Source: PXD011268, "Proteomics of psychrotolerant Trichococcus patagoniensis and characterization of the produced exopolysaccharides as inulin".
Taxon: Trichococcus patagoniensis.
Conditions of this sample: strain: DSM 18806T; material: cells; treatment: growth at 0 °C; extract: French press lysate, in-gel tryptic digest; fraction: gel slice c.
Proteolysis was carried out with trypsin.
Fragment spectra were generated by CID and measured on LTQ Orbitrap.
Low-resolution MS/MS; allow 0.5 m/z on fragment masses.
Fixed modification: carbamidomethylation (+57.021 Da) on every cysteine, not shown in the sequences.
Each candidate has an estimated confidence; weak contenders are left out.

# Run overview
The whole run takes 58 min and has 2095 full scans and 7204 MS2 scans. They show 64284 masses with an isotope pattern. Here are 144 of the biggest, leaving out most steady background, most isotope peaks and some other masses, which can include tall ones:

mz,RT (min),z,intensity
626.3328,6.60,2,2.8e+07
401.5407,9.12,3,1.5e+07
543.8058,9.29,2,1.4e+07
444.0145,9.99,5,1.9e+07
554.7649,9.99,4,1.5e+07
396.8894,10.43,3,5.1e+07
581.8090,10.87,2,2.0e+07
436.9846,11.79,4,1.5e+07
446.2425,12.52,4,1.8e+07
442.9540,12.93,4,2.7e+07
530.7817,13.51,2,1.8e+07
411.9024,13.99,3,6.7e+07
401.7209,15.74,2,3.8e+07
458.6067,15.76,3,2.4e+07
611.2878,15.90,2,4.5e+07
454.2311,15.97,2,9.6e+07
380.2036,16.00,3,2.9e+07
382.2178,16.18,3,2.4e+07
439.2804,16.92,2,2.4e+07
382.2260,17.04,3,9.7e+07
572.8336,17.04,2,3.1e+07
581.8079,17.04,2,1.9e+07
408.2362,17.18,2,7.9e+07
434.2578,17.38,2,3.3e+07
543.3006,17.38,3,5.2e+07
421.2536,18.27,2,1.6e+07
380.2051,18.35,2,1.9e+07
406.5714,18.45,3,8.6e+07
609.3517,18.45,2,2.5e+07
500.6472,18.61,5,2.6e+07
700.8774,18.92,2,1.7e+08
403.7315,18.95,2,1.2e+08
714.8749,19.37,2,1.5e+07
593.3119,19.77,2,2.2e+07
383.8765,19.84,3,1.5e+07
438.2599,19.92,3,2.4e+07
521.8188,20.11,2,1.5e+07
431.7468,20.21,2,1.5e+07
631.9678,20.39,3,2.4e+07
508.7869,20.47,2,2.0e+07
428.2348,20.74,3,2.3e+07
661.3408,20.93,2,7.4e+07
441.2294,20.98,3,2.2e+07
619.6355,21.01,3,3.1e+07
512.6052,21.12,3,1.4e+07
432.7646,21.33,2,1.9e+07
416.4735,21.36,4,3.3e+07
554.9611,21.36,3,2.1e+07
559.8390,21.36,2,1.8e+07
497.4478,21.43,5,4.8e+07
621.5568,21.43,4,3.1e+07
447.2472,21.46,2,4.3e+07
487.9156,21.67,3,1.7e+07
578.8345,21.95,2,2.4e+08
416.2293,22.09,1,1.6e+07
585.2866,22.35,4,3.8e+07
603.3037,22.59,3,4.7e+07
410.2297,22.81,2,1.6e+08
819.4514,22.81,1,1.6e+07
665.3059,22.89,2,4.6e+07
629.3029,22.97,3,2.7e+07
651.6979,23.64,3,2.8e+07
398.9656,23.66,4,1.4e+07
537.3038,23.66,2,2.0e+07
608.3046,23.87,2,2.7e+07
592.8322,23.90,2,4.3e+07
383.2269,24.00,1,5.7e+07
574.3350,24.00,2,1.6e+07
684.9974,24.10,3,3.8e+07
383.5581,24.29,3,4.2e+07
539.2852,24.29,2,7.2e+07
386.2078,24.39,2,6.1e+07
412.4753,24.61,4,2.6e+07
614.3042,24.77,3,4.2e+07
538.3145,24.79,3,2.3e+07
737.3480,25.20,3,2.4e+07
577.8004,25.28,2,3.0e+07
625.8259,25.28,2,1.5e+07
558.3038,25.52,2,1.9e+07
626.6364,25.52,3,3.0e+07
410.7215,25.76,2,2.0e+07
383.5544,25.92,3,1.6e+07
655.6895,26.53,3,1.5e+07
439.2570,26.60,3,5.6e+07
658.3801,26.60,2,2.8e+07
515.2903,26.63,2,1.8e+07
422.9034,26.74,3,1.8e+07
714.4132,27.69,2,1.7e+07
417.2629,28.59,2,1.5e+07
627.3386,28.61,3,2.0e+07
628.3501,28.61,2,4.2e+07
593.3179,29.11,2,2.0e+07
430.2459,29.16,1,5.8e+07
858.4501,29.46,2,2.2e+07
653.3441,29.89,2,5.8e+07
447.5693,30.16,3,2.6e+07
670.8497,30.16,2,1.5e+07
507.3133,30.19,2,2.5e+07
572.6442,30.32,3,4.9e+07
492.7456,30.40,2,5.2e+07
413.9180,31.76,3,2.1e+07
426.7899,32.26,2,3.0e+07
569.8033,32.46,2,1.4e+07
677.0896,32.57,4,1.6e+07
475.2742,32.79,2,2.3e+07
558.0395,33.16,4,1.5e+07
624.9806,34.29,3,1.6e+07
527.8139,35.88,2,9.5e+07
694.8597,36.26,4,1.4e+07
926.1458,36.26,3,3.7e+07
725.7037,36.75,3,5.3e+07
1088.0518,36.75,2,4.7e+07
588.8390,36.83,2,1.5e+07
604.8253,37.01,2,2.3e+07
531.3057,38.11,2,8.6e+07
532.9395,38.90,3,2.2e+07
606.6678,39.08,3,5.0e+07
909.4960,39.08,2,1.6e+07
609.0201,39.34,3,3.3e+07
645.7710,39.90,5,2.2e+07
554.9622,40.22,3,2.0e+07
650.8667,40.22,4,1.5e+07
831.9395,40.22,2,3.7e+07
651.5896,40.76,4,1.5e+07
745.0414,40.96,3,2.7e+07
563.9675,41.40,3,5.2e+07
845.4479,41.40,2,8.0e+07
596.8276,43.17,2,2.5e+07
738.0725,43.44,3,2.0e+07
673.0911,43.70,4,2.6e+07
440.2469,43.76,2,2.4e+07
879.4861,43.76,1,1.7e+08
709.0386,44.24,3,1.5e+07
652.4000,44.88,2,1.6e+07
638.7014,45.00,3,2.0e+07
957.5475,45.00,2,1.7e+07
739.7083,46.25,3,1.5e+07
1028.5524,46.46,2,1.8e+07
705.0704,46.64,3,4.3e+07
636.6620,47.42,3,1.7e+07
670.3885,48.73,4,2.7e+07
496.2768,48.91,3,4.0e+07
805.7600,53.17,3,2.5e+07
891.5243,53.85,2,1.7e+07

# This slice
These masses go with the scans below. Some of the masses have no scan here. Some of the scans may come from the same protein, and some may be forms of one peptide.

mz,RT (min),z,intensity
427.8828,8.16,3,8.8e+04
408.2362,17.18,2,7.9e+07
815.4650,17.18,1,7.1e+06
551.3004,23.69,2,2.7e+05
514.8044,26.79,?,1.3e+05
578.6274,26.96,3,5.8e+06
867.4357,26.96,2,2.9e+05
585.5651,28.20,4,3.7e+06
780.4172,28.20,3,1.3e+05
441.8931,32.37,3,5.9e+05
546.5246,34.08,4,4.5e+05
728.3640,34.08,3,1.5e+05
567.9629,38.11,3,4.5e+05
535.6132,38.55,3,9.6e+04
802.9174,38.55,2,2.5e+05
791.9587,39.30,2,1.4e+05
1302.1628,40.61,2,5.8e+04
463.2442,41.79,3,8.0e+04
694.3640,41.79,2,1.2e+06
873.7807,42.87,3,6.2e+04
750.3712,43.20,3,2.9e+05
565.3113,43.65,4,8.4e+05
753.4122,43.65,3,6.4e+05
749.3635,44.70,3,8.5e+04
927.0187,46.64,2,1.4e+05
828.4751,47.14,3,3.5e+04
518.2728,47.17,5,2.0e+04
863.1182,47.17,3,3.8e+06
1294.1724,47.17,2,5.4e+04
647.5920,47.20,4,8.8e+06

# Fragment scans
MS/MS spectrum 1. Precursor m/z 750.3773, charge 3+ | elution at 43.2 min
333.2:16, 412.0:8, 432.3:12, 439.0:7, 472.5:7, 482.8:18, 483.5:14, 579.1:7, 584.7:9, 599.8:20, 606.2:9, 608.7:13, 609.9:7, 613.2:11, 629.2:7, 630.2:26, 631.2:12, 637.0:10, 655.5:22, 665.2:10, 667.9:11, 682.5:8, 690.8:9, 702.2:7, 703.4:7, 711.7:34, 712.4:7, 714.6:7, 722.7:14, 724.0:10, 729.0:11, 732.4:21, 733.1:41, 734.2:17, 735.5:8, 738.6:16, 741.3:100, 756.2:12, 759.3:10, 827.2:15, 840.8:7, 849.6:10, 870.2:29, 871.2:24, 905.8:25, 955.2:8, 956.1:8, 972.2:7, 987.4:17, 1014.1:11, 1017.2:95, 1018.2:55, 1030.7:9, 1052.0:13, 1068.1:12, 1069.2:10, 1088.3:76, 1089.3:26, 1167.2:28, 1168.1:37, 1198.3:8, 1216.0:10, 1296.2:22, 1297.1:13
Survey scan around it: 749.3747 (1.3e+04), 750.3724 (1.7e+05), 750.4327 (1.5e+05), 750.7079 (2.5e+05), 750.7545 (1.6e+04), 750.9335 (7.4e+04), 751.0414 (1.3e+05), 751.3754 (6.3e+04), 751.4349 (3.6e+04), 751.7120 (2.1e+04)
Explained peaks: 439.0 -> y3 | 756.2 -> y6 | 711.7 -> b15^2 | 849.6 -> b18^2 | 987.4 -> b20^2 | 1052.0 -> b21^2 | 682.5 -> y5-NH3 | 732.4 -> b8-H2O
Proposed sequence: AHASNVGIASNLESAAGFLM[+31.9898]EK
Certainty: 40%
Other contenders: something else - 60%

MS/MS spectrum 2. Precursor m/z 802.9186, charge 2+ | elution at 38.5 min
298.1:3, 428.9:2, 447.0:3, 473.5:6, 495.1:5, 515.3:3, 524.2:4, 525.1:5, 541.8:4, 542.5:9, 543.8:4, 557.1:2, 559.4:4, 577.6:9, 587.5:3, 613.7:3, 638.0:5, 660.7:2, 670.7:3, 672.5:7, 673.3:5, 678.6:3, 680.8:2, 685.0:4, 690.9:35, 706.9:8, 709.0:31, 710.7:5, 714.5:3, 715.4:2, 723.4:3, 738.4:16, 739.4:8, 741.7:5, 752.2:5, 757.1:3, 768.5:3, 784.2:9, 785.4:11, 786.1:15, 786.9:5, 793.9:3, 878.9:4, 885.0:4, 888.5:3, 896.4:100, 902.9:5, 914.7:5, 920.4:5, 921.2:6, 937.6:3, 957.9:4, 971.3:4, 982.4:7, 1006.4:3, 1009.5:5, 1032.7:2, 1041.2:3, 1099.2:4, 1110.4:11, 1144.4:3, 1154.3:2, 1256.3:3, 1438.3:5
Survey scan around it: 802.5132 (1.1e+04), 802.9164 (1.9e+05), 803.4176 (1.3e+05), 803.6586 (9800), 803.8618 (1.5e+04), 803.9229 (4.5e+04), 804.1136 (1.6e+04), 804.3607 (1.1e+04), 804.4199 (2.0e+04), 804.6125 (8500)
Explained peaks: 896.4 -> y9 | 1009.5 -> y10 | 1110.4 -> y11 | 495.1 -> b4 | 920.4 -> b8 | 1006.4 -> a9 | 793.9 -> p-H2O^2
Proposed sequence: FSFITIPNNGPGNAR
Certainty: 90%

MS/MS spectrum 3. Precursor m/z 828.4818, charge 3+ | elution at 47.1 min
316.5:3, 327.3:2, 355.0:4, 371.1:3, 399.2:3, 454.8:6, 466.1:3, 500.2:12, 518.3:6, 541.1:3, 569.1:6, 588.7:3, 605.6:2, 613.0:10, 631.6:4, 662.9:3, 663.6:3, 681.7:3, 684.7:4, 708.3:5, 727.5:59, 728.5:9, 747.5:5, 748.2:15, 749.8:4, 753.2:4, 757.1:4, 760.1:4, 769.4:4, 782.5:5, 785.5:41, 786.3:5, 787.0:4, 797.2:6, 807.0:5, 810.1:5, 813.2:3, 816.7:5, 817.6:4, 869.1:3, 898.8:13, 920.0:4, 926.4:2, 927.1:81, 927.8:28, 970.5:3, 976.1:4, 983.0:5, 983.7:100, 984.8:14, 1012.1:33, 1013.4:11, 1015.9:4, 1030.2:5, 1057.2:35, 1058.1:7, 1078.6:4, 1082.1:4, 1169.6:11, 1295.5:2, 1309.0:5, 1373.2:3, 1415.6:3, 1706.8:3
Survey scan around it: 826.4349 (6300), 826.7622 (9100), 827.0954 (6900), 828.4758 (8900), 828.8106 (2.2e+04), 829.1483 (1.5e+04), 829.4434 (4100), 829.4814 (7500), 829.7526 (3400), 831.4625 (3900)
Explained peaks: 662.9 -> y13^2 | 727.5 -> y14^2 | 898.8 -> y18^2 | 927.1 -> y19^2 | 983.7 -> y20^2 | 1057.2 -> y21^2 | 518.3 -> b4 | 631.6 -> b5 | 316.5 -> b5^2 | 816.7 -> b8 | 1169.6 -> b23^2 | 500.2 -> b4-H2O | 1013.4 -> b10-NH3 | 748.2 -> y22^3 or b14-NH3^2
Proposed sequence: EIKFIGGAVDEPVRPFVAILGGAK
Certainty: 90%

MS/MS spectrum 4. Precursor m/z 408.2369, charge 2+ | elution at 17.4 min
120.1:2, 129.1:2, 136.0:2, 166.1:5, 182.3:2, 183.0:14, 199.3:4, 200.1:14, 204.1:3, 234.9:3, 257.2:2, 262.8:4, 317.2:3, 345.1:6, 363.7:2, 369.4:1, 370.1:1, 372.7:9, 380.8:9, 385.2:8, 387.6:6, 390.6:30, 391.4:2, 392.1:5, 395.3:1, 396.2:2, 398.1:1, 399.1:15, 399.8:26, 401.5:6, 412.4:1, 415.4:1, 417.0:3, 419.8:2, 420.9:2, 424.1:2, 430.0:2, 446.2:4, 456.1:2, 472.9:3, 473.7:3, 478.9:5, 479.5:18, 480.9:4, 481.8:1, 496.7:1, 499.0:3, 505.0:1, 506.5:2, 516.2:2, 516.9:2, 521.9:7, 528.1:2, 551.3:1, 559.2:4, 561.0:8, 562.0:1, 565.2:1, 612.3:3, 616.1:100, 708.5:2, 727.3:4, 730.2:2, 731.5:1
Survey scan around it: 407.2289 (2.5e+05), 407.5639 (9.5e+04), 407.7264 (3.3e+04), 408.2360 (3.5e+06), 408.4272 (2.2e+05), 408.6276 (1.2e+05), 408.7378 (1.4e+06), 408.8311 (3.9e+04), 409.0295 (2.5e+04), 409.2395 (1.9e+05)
Explained peaks: 204.1 -> y2 | 317.2 -> y3 | 446.2 -> y4 | 559.2 -> y5 | 616.1 -> y6 | 372.7 -> y7^2 | 200.1 -> b2 | 257.2 -> b3 | 612.3 -> b6 | 727.3 -> y7-NH3 | 183.0 -> b2-NH3 | 399.1 -> p-H2O^2
Proposed sequence: AQGLEIGK
Certainty: 99%

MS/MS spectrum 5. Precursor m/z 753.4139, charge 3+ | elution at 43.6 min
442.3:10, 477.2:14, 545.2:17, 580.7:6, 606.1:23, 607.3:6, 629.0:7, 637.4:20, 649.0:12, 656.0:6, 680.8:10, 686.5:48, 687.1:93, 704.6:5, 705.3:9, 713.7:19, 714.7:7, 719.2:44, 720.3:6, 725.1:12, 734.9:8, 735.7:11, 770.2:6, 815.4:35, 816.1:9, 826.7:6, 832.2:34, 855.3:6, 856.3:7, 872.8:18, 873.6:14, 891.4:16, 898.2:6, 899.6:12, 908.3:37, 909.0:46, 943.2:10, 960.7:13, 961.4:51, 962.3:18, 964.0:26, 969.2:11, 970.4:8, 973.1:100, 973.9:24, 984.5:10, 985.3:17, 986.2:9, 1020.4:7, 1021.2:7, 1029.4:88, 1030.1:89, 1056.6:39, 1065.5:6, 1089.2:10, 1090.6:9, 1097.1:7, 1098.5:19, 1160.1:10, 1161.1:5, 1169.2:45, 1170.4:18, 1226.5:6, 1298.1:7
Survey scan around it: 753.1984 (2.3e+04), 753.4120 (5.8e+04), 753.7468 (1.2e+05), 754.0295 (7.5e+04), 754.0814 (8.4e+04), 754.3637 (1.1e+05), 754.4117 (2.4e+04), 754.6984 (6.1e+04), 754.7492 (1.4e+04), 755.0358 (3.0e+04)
Explained peaks: 606.1 -> y6 | 719.2 -> y7 | 832.2 -> y8 | 961.4 -> y9 | 545.2 -> y10^2 | 580.7 -> y11^2 | 637.4 -> y12^2 | 815.4 -> y15^2 | 872.8 -> y16^2 | 908.3 -> y17^2 | 973.1 -> y18^2 | 1029.4 -> y19^2 | 856.3 -> b8 | 985.3 -> b9 | 1098.5 -> b10 | 713.7 -> b13^2 | 770.2 -> b14^2 | 826.7 -> b15^2 | 891.4 -> b16^2 | 1056.6 -> b20^2 | 943.2 -> y9-H2O | 964.0 -> y18-H2O^2 | 1020.4 -> y19-H2O^2 | 649.0 -> y18^3 or b12^2 | 607.3 -> y6+i | 720.3 -> y7+i | 962.3 -> y9+i | 986.2 -> b9+i
Proposed sequence: SLLEADKVELAKELLESAGDK
Certainty: 99%

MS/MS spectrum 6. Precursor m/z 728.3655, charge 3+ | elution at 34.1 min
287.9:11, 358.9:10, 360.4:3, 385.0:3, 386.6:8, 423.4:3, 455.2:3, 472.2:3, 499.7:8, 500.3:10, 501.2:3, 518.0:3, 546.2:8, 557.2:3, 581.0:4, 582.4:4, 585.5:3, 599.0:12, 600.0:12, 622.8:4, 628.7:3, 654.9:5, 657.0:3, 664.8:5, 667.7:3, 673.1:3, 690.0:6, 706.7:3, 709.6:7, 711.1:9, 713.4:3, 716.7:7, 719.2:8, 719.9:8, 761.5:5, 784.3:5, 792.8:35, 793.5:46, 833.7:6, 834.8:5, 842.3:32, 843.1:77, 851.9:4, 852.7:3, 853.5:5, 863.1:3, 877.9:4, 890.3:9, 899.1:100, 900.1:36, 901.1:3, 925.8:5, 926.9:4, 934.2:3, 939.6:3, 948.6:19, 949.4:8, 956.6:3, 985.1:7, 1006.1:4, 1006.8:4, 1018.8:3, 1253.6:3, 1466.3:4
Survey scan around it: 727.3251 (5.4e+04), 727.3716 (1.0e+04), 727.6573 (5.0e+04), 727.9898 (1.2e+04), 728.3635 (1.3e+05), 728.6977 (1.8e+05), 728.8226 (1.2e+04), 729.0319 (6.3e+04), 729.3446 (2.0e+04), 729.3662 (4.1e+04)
Explained peaks: 546.2 -> y5 | 654.9 -> y11^2 | 719.2 -> y12^2 | 792.8 -> y13^2 | 842.3 -> y14^2 | 899.1 -> y15^2 | 948.6 -> y16^2 | 1006.1 -> y17^2 | 287.9 -> b3 | 500.3 -> b5 | 599.0 -> b6 | 1018.8 -> b18^2 | 711.1 -> y12-NH3^2 | 890.3 -> y15-NH3^2 or y15-H2O^2 | 501.2 -> b5+i
Proposed sequence: DGDVLVFENTRFEDVDGKK
Certainty: 99%

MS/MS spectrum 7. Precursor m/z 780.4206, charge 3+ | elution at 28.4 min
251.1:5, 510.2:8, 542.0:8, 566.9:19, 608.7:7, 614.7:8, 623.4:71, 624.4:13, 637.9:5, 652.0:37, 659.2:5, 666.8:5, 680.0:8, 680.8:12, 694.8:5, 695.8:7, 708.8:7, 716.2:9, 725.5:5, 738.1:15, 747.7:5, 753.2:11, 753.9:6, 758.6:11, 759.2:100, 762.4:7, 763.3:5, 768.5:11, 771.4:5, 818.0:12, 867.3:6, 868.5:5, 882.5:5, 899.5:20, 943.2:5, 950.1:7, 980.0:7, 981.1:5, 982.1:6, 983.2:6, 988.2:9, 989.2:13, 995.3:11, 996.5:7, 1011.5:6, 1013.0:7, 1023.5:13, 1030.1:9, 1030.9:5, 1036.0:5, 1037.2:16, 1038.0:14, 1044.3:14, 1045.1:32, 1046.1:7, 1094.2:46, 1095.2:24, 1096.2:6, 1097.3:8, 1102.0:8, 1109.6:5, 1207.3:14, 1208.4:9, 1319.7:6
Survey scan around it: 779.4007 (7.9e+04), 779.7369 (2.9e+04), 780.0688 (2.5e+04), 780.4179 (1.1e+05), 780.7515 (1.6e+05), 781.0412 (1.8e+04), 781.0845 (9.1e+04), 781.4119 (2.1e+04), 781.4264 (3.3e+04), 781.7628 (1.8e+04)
Explained peaks: 542.0 -> y4 | 1037.2 -> y9 | 1094.2 -> y10 | 1207.3 -> y11 | 867.3 -> y16^2 | 988.2 -> y18^2 | 1045.1 -> y19^2 | 251.1 -> b2 | 566.9 -> b10^2 | 623.4 -> b11^2 | 652.0 -> b12^2 | 680.8 -> b13^2 | 708.8 -> b14^2 | 818.0 -> b16^2 | 899.5 -> b17^2 | 950.1 -> b18^2 | 1023.5 -> b19^2 | 759.2 -> y6-NH3 | 1095.2 -> y10+i | 1208.4 -> y11+i
Proposed sequence: HLLNKADKVLIGGGM[+15.9949]AYTFM[+15.9949]K
Certainty: 99%

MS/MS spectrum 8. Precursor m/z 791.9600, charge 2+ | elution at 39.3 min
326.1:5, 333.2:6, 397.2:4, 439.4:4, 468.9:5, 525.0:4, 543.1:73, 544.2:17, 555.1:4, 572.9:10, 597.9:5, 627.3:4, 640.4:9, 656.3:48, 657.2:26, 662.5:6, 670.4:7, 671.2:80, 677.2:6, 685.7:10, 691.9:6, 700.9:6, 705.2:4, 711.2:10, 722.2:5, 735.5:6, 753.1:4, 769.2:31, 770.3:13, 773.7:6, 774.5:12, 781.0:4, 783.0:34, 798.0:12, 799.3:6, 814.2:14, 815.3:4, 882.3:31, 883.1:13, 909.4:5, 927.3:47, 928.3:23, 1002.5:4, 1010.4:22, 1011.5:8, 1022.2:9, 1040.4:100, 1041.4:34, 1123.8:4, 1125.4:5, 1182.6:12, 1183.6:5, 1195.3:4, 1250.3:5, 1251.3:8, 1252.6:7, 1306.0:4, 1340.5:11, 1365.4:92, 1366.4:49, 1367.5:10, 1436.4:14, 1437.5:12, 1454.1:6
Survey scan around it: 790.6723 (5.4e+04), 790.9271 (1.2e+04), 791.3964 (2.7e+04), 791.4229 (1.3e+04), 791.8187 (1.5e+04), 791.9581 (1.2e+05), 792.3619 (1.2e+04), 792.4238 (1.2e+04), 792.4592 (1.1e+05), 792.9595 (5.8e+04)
Explained peaks: 543.1 -> y5 | 656.3 -> y6 | 769.2 -> y7 | 882.3 -> y8 | 1010.4 -> y9 | 1125.4 -> y10 | 1182.6 -> y11 | 627.3 -> y12^2 | 1340.5 -> y13 | 671.2 -> y13^2 | 572.9 -> b6 | 700.9 -> b7 | 814.2 -> b8 | 927.3 -> b9 | 1040.4 -> b10 | 1250.3 -> b12 | 1365.4 -> b13 | 1436.4 -> b14 | 525.0 -> y5-H2O | 555.1 -> b6-H2O | 909.4 -> b9-H2O | 1022.2 -> b10-H2O | 783.0 -> p-H2O^2 | 544.2 -> y5+i | 657.2 -> y6+i | 770.3 -> y7+i | 815.3 -> b8+i | 883.1 -> y8+i | 928.3 -> b9+i | 1011.5 -> y9+i | 1041.4 -> b10+i | 1183.6 -> y11+i | 1366.4 -> b13+i | 1437.5 -> b14+i
Proposed sequence: LESAGDKLILPIDAK
Certainty: 99%

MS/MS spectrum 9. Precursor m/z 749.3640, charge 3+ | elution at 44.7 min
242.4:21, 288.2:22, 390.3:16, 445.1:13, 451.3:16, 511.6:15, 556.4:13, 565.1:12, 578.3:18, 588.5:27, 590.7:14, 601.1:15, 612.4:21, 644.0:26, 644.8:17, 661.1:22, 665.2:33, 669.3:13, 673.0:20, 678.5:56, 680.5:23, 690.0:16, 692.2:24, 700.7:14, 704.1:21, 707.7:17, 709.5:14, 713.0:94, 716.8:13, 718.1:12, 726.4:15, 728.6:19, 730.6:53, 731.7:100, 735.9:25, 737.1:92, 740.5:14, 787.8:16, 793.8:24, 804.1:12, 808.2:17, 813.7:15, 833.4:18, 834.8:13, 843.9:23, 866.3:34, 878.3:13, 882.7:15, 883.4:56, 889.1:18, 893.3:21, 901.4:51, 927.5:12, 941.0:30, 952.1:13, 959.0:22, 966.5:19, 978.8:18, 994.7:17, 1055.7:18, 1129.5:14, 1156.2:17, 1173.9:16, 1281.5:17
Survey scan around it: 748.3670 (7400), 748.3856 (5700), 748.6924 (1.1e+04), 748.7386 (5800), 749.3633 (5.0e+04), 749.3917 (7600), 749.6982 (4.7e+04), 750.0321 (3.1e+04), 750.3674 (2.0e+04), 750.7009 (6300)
Explained peaks: 883.4 -> y7 | 843.9 -> y15^2 | 901.4 -> y16^2 | 445.1 -> b4 | 661.1 -> b6 | 1129.5 -> b11 | 565.1 -> b11^2 | 718.1 -> y6-H2O
Proposed sequence: ESVEDTAKVLGSM[+15.9949]FDGIEFR
Certainty: 90%

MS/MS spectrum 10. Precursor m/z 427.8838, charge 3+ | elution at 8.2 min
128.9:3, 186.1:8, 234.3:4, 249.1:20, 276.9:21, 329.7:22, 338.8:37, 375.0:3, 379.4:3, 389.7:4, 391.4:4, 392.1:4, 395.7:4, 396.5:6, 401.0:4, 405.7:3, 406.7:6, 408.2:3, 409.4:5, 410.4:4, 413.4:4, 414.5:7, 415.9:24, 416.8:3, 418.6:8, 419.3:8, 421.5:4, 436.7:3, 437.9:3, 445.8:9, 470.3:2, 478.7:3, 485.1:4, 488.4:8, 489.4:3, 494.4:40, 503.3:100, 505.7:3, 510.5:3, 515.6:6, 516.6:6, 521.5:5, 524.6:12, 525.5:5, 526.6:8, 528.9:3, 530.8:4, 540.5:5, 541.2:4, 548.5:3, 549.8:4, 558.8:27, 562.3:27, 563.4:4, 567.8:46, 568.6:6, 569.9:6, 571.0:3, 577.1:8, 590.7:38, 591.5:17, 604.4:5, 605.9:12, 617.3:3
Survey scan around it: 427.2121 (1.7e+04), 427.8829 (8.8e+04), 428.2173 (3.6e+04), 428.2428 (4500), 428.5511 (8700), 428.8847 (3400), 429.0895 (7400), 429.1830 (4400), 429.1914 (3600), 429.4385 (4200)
Explained peaks: 338.8 -> y6^2 | 445.8 -> y8^2 | 503.3 -> y9^2 | 567.8 -> y10^2 | 276.9 -> b2 | 392.1 -> b3 | 524.6 -> b9^2 | 329.7 -> y6-H2O^2 | 494.4 -> y9-H2O^2 | 249.1 -> a2
Proposed sequence: FEDVDGKKESK
Certainty: 99%

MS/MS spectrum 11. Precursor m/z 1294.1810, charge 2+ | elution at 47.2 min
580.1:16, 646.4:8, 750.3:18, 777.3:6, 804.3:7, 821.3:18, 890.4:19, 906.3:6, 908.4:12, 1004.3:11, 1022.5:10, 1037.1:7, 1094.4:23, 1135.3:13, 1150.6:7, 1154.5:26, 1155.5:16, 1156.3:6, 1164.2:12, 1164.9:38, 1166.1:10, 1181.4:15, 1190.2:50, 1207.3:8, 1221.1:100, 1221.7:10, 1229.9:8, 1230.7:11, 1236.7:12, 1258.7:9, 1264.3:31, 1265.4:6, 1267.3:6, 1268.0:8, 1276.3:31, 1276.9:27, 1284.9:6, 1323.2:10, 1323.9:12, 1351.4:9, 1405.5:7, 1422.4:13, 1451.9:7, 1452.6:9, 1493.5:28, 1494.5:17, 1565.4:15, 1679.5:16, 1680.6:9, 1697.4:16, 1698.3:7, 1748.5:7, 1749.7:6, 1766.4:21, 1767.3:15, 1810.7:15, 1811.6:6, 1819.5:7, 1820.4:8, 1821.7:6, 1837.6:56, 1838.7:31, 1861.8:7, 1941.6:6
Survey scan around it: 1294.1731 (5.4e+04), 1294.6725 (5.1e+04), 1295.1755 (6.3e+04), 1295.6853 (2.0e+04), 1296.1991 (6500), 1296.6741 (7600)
Explained peaks: 646.4 -> y5 | 777.3 -> y6 | 890.4 -> y7 | 1094.4 -> y9 | 1236.7 -> y11 | 1323.2 -> y12 | 1452.6 -> y13 | 1565.4 -> y14 | 1837.6 -> y17 | 1154.5 -> y22^2 | 1190.2 -> y23^2 | 1258.7 -> y24^2 | 580.1 -> b6 | 750.3 -> b8 | 821.3 -> b9 | 908.4 -> b10 | 1022.5 -> b11 | 1135.3 -> b12 | 1264.3 -> b13 | 1351.4 -> b14 | 1422.4 -> b15 | 1493.5 -> b16 | 1697.4 -> b18 | 1810.7 -> b19 | 1941.6 -> b20 | 1221.1 -> b24^2 | 1748.5 -> y16-H2O | 1819.5 -> y17-H2O | 804.3 -> b9-NH3 | 1405.5 -> b15-NH3 | 1004.3 -> b11-H2O or y19^2 | 1679.5 -> y15 or b18-H2O | 1284.9 -> p-H2O^2 | 1265.4 -> b13+i | 1494.5 -> b16+i | 1698.3 -> b18+i | 1811.6 -> b19+i | 1820.4 -> y17-H2O+i | 1838.7 -> y17+i
Proposed sequence: AHASNVGIASNLESAAGFLMEKEIK
Certainty: 99%

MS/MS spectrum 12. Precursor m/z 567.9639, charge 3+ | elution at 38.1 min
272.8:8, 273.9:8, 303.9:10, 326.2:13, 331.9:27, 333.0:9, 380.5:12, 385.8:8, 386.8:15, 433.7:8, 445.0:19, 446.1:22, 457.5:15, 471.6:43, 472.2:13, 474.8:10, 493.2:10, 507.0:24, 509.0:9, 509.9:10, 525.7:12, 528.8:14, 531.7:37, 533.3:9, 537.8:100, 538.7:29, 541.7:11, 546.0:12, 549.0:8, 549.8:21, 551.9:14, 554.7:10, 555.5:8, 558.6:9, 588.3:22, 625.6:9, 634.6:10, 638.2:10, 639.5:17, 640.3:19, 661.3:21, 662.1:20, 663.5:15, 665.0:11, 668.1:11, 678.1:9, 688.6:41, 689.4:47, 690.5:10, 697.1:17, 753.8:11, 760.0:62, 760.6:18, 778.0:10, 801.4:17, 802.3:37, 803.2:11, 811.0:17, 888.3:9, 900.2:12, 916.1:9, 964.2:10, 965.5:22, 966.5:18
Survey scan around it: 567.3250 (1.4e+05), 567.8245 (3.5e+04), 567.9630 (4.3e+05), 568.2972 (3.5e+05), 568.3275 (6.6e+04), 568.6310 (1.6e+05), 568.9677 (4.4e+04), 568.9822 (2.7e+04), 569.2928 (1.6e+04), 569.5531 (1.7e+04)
Explained peaks: 689.4 -> y5 | 760.0 -> y6 | 474.8 -> y8^2 | 531.7 -> y10^2 | 588.3 -> y11^2 | 640.3 -> b6 | 697.1 -> b7 | 471.6 -> b10^2 | 507.0 -> b11^2 | 639.5 -> b13^2 | 690.5 -> y5+i
Proposed sequence: ADKVLIGGGMAYTFMK
Certainty: 99%

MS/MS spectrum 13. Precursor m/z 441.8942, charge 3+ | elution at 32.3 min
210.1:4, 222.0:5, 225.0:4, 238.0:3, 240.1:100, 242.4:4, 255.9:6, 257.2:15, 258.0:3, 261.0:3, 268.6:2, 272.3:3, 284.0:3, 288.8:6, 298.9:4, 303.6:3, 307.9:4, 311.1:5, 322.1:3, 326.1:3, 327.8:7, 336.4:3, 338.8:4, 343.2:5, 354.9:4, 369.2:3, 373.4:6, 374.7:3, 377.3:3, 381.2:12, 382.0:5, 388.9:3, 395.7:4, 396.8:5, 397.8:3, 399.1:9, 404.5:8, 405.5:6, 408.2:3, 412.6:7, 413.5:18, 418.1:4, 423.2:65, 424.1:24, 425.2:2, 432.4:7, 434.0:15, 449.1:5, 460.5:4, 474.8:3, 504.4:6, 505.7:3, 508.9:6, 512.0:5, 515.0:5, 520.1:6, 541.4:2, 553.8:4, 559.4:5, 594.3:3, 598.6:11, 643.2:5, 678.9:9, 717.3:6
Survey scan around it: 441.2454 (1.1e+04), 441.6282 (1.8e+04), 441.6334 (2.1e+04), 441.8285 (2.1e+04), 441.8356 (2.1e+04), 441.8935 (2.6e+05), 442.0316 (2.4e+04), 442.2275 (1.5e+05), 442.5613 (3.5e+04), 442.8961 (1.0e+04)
Explained peaks: -
Proposed sequence: no reliable match

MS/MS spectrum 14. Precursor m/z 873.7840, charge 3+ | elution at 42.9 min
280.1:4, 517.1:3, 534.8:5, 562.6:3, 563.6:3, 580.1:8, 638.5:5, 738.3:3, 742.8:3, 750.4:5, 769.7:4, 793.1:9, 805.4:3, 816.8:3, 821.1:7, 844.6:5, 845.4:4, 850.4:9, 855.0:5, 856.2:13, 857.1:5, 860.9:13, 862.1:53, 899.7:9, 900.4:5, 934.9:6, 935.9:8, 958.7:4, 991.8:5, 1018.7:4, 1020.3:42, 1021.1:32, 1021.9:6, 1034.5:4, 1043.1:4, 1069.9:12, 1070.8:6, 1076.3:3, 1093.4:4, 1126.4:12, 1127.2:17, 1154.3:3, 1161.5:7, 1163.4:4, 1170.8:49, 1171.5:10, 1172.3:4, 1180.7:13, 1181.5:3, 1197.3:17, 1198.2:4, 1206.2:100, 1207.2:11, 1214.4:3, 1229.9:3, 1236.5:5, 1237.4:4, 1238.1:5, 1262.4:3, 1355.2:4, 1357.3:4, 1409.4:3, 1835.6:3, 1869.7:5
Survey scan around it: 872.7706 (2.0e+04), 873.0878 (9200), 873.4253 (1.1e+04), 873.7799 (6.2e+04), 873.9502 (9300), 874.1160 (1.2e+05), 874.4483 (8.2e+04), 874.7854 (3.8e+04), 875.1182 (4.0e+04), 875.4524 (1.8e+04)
Relative to scan 11, this peptide measures about 31.98 Da heavier. The peaks in common include that scan's b6, b8 and b9. Shifted by that mass, divided by the ion's charge: that scan's y9 to 1126.4, y17 to 1869.7, y22^2 to 1170.8, y23^2 to 1206.2.
Explained peaks: 517.1 -> y4 | 1126.4 -> y9 | 563.6 -> y9^2 | 1197.3 -> y10 | 742.8 -> y13^2 | 856.2 -> y15^2 | 899.7 -> y16^2 | 1869.7 -> y17 | 935.9 -> y17^2 | 991.8 -> y18^2 | 1020.3 -> y19^2 | 1069.9 -> y20^2 | 1127.2 -> y21^2 | 1170.8 -> y22^2 | 1206.2 -> y23^2 | 850.4 -> y24^3 | 280.1 -> b3 | 580.1 -> b6 | 750.4 -> b8 | 821.1 -> b9 | 1180.7 -> b23^2 | 1161.5 -> y22-H2O^2 | 1171.5 -> b23-H2O^2 | 1198.2 -> y10+i
Proposed sequence: AHASNVGIASNLESAAGFLM[+31.9898]EKEIK
Certainty: 80%
Other contenders: something else - 20%

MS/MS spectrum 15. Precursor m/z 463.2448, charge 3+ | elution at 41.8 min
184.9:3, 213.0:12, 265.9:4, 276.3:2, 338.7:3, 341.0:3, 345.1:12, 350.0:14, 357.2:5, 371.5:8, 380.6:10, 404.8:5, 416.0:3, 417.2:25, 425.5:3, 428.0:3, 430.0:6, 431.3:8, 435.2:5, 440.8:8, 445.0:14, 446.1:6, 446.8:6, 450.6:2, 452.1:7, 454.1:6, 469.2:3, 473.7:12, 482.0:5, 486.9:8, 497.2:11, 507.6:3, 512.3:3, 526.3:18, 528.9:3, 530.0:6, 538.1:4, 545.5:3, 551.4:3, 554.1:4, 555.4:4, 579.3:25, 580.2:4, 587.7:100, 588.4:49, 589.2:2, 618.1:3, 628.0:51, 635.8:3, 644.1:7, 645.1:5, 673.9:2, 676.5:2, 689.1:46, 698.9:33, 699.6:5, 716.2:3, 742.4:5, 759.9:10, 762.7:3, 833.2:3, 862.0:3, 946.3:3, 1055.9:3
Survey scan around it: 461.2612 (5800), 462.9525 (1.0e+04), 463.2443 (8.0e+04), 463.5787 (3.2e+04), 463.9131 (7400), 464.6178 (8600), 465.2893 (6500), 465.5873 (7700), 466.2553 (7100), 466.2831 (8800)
Relative to scan 12, the neutral mass is about 314.16 Da lighter. Recurring here: that scan's y5 and y11^2. Shifted by that mass, divided by the ion's charge: scan 12's b11^2 to 350.0 (b8^2 here).
Explained peaks: 526.3 -> y4 | 689.1 -> y5 | 345.1 -> y5^2 | 380.6 -> y6^2 | 588.4 -> y11^2 | 213.0 -> b2 | 497.2 -> b6 | 628.0 -> b7 | 350.0 -> b8^2 | 579.3 -> y11-H2O^2 | 184.9 -> a2
Proposed sequence: VLIGGGMAYTFMK
Certainty: 99%

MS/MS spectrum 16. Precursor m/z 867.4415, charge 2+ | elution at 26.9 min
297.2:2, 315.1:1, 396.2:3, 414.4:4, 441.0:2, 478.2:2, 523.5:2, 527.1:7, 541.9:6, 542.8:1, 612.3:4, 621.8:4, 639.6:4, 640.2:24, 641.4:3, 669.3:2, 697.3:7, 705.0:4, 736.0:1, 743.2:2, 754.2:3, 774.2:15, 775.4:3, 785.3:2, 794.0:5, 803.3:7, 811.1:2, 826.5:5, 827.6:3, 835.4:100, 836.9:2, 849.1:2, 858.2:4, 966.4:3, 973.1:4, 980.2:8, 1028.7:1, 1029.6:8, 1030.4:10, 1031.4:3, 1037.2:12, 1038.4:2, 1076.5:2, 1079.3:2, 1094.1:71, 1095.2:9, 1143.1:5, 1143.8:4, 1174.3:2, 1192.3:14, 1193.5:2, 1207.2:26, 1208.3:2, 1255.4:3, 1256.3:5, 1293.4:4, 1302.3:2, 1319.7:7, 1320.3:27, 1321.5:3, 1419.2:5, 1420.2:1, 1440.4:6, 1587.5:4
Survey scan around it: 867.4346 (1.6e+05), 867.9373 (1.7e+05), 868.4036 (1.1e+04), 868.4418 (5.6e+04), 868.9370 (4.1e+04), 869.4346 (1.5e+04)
Against scan 7, this peptide measures about 605.37 Da lighter. The peaks in common include that scan's y4, y9, y10 and y11.
Explained peaks: 441.0 -> y3 | 541.9 -> y4 | 705.0 -> y5 | 980.2 -> y8 | 1037.2 -> y9 | 1094.1 -> y10 | 1207.2 -> y11 | 1320.3 -> y12 | 774.2 -> y14^2 | 527.1 -> b5 | 640.2 -> b6 | 697.3 -> b7 | 754.2 -> b8 | 1192.3 -> b12 | 1293.4 -> b13 | 1440.4 -> b14 | 1587.5 -> b15 | 1302.3 -> y12-H2O | 1174.3 -> b12-H2O | 612.3 -> a6 | 669.3 -> a7 | 858.2 -> p-H2O^2 | 542.8 -> y4+i | 641.4 -> b6+i | 1095.2 -> y10+i | 1208.3 -> y11+i | 1321.5 -> y12+i
Proposed sequence: ADKVLIGGGM[+15.9949]AYTFM[+15.9949]K
Certainty: 99%

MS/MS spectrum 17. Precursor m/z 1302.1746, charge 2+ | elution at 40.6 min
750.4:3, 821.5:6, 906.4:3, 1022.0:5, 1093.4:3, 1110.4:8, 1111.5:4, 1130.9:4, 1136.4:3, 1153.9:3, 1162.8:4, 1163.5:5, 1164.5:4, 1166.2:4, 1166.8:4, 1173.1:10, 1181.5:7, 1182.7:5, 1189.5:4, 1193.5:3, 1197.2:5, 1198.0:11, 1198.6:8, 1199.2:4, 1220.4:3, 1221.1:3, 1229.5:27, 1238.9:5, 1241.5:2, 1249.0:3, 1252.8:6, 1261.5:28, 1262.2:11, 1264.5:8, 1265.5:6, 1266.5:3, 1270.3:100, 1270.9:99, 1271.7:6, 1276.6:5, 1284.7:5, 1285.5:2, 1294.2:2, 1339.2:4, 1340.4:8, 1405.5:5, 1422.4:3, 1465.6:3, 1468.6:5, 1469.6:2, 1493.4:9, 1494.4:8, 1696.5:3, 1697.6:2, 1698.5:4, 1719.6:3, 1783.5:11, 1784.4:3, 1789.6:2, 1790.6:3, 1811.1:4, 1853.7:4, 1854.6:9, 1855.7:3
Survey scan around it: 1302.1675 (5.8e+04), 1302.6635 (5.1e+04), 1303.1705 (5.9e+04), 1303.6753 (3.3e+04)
Against scan 11, the neutral mass is about 15.99 Da heavier. Shared peaks include scan 11's b8, b13 and b16. Shifted by that mass, divided by the ion's charge: scan 11's b24^2 to 1229.5, y7 to 906.4, y9 to 1110.4, y13 to 1468.6, y17 to 1853.7.
Explained peaks: 906.4 -> y7 | 1110.4 -> y9 | 1181.5 -> y10 | 1468.6 -> y13 | 1853.7 -> y17 | 1198.0 -> y23^2 | 750.4 -> b8 | 1264.5 -> b13 | 1493.4 -> b16 | 1229.5 -> b24^2 | 1093.4 -> y9-NH3 | 1163.5 -> y10-H2O | 1405.5 -> b15-NH3 | 1465.6 -> a16 | 1111.5 -> y9+i | 1182.7 -> y10+i | 1265.5 -> b13+i | 1469.6 -> y13+i | 1494.4 -> b16+i
Proposed sequence: AHASNVGIASNLESAAGFLM[+15.9949]EKEIK
Certainty: 99%

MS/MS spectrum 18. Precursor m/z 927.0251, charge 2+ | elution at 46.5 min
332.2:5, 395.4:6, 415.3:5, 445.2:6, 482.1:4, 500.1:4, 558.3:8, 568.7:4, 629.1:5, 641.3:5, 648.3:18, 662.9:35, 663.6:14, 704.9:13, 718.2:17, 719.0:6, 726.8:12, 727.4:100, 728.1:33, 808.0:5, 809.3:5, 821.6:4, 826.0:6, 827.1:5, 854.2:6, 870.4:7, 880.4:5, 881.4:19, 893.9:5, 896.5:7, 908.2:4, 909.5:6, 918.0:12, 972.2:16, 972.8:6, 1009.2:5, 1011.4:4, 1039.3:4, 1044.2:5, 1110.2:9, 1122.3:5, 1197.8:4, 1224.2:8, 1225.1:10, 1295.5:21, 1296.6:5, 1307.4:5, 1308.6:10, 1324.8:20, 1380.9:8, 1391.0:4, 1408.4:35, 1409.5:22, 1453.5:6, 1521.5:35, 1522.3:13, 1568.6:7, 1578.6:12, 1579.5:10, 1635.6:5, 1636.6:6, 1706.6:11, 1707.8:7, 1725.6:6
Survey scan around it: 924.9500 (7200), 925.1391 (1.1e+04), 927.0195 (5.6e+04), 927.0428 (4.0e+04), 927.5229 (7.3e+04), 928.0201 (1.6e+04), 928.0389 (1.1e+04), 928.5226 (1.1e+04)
Explained peaks: 445.2 -> y5 | 629.1 -> y7 | 728.1 -> y8 | 972.2 -> y10 | 1324.8 -> y13 | 662.9 -> y13^2 | 1453.5 -> y14 | 727.4 -> y14^2 | 1568.6 -> y15 | 881.4 -> b9 | 1224.2 -> b12 | 1295.5 -> b13 | 648.3 -> b13^2 | 1408.4 -> b14 | 704.9 -> b14^2 | 1521.5 -> b15 | 1578.6 -> b16 | 1635.6 -> b17 | 1706.6 -> b18 | 1307.4 -> y13-NH3 | 718.2 -> y14-H2O^2 | 918.0 -> p-H2O^2 | 1296.6 -> b13+i | 1409.5 -> b14+i | 1522.3 -> b15+i | 1579.5 -> b16+i | 1636.6 -> b17+i
Proposed sequence: GGAVDEPVRPFVAILGGAK
Certainty: 99%

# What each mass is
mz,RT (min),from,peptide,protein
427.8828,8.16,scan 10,FEDVDGKKESK,pgk
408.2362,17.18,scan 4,AQGLEIGK,pgk
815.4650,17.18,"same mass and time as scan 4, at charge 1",AQGLEIGK,pgk
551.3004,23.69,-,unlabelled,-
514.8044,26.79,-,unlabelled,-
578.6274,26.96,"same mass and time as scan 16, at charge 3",ADKVLIGGGM[+15.9949]AYTFM[+15.9949]K,pgk
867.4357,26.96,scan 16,ADKVLIGGGM[+15.9949]AYTFM[+15.9949]K,pgk
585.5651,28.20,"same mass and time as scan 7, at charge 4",HLLNKADKVLIGGGM[+15.9949]AYTFM[+15.9949]K,pgk
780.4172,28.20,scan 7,HLLNKADKVLIGGGM[+15.9949]AYTFM[+15.9949]K,pgk
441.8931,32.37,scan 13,unlabelled,-
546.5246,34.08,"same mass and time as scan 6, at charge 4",DGDVLVFENTRFEDVDGKK,pgk
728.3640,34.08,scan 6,DGDVLVFENTRFEDVDGKK,pgk
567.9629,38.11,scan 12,ADKVLIGGGMAYTFMK,pgk
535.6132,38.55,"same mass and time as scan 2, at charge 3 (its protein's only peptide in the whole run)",FSFITIPNNGPGNAR,Glycosyltransferase involved in cell wall biosynthesis (A0A2T5IQE4) (rests on one peptide)
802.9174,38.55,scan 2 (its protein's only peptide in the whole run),FSFITIPNNGPGNAR,Glycosyltransferase involved in cell wall biosynthesis (A0A2T5IQE4) (rests on one peptide)
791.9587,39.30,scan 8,LESAGDKLILPIDAK,pgk
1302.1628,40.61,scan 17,AHASNVGIASNLESAAGFLM[+15.9949]EKEIK,pgk
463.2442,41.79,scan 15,VLIGGGMAYTFMK,pgk
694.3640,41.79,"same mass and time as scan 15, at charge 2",VLIGGGMAYTFMK,pgk
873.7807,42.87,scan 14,AHASNVGIASNLESAAGFLM[+31.9898]EKEIK (uncertain),"pgk, if the peptide is right"
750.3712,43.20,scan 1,AHASNVGIASNLESAAGFLM[+31.9898]EK (only a guess),"pgk, if the peptide is right"
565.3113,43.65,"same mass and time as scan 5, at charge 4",SLLEADKVELAKELLESAGDK,pgk
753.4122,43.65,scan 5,SLLEADKVELAKELLESAGDK,pgk
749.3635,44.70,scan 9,ESVEDTAKVLGSM[+15.9949]FDGIEFR,Ornithine carbamoyltransferase (A0A2T5IIQ2)
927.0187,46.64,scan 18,GGAVDEPVRPFVAILGGAK,pgk
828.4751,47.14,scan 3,EIKFIGGAVDEPVRPFVAILGGAK,pgk
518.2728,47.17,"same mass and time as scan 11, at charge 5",AHASNVGIASNLESAAGFLMEKEIK,pgk
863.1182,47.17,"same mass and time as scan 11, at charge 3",AHASNVGIASNLESAAGFLMEKEIK,pgk
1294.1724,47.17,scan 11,AHASNVGIASNLESAAGFLMEKEIK,pgk
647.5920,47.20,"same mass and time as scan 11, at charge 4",AHASNVGIASNLESAAGFLMEKEIK,pgk

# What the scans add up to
- Scans 3, 4, 5, 6, 7, 8, 10, 11, 12, 15, 16, 17 and 18: 11 peptides of Phosphoglycerate kinase (pgk, A0A2T5IN96). These scans cover residues 109-130, 157-202 and 212-269 of its 396 residues. Scans 1 and 14 may belong here too.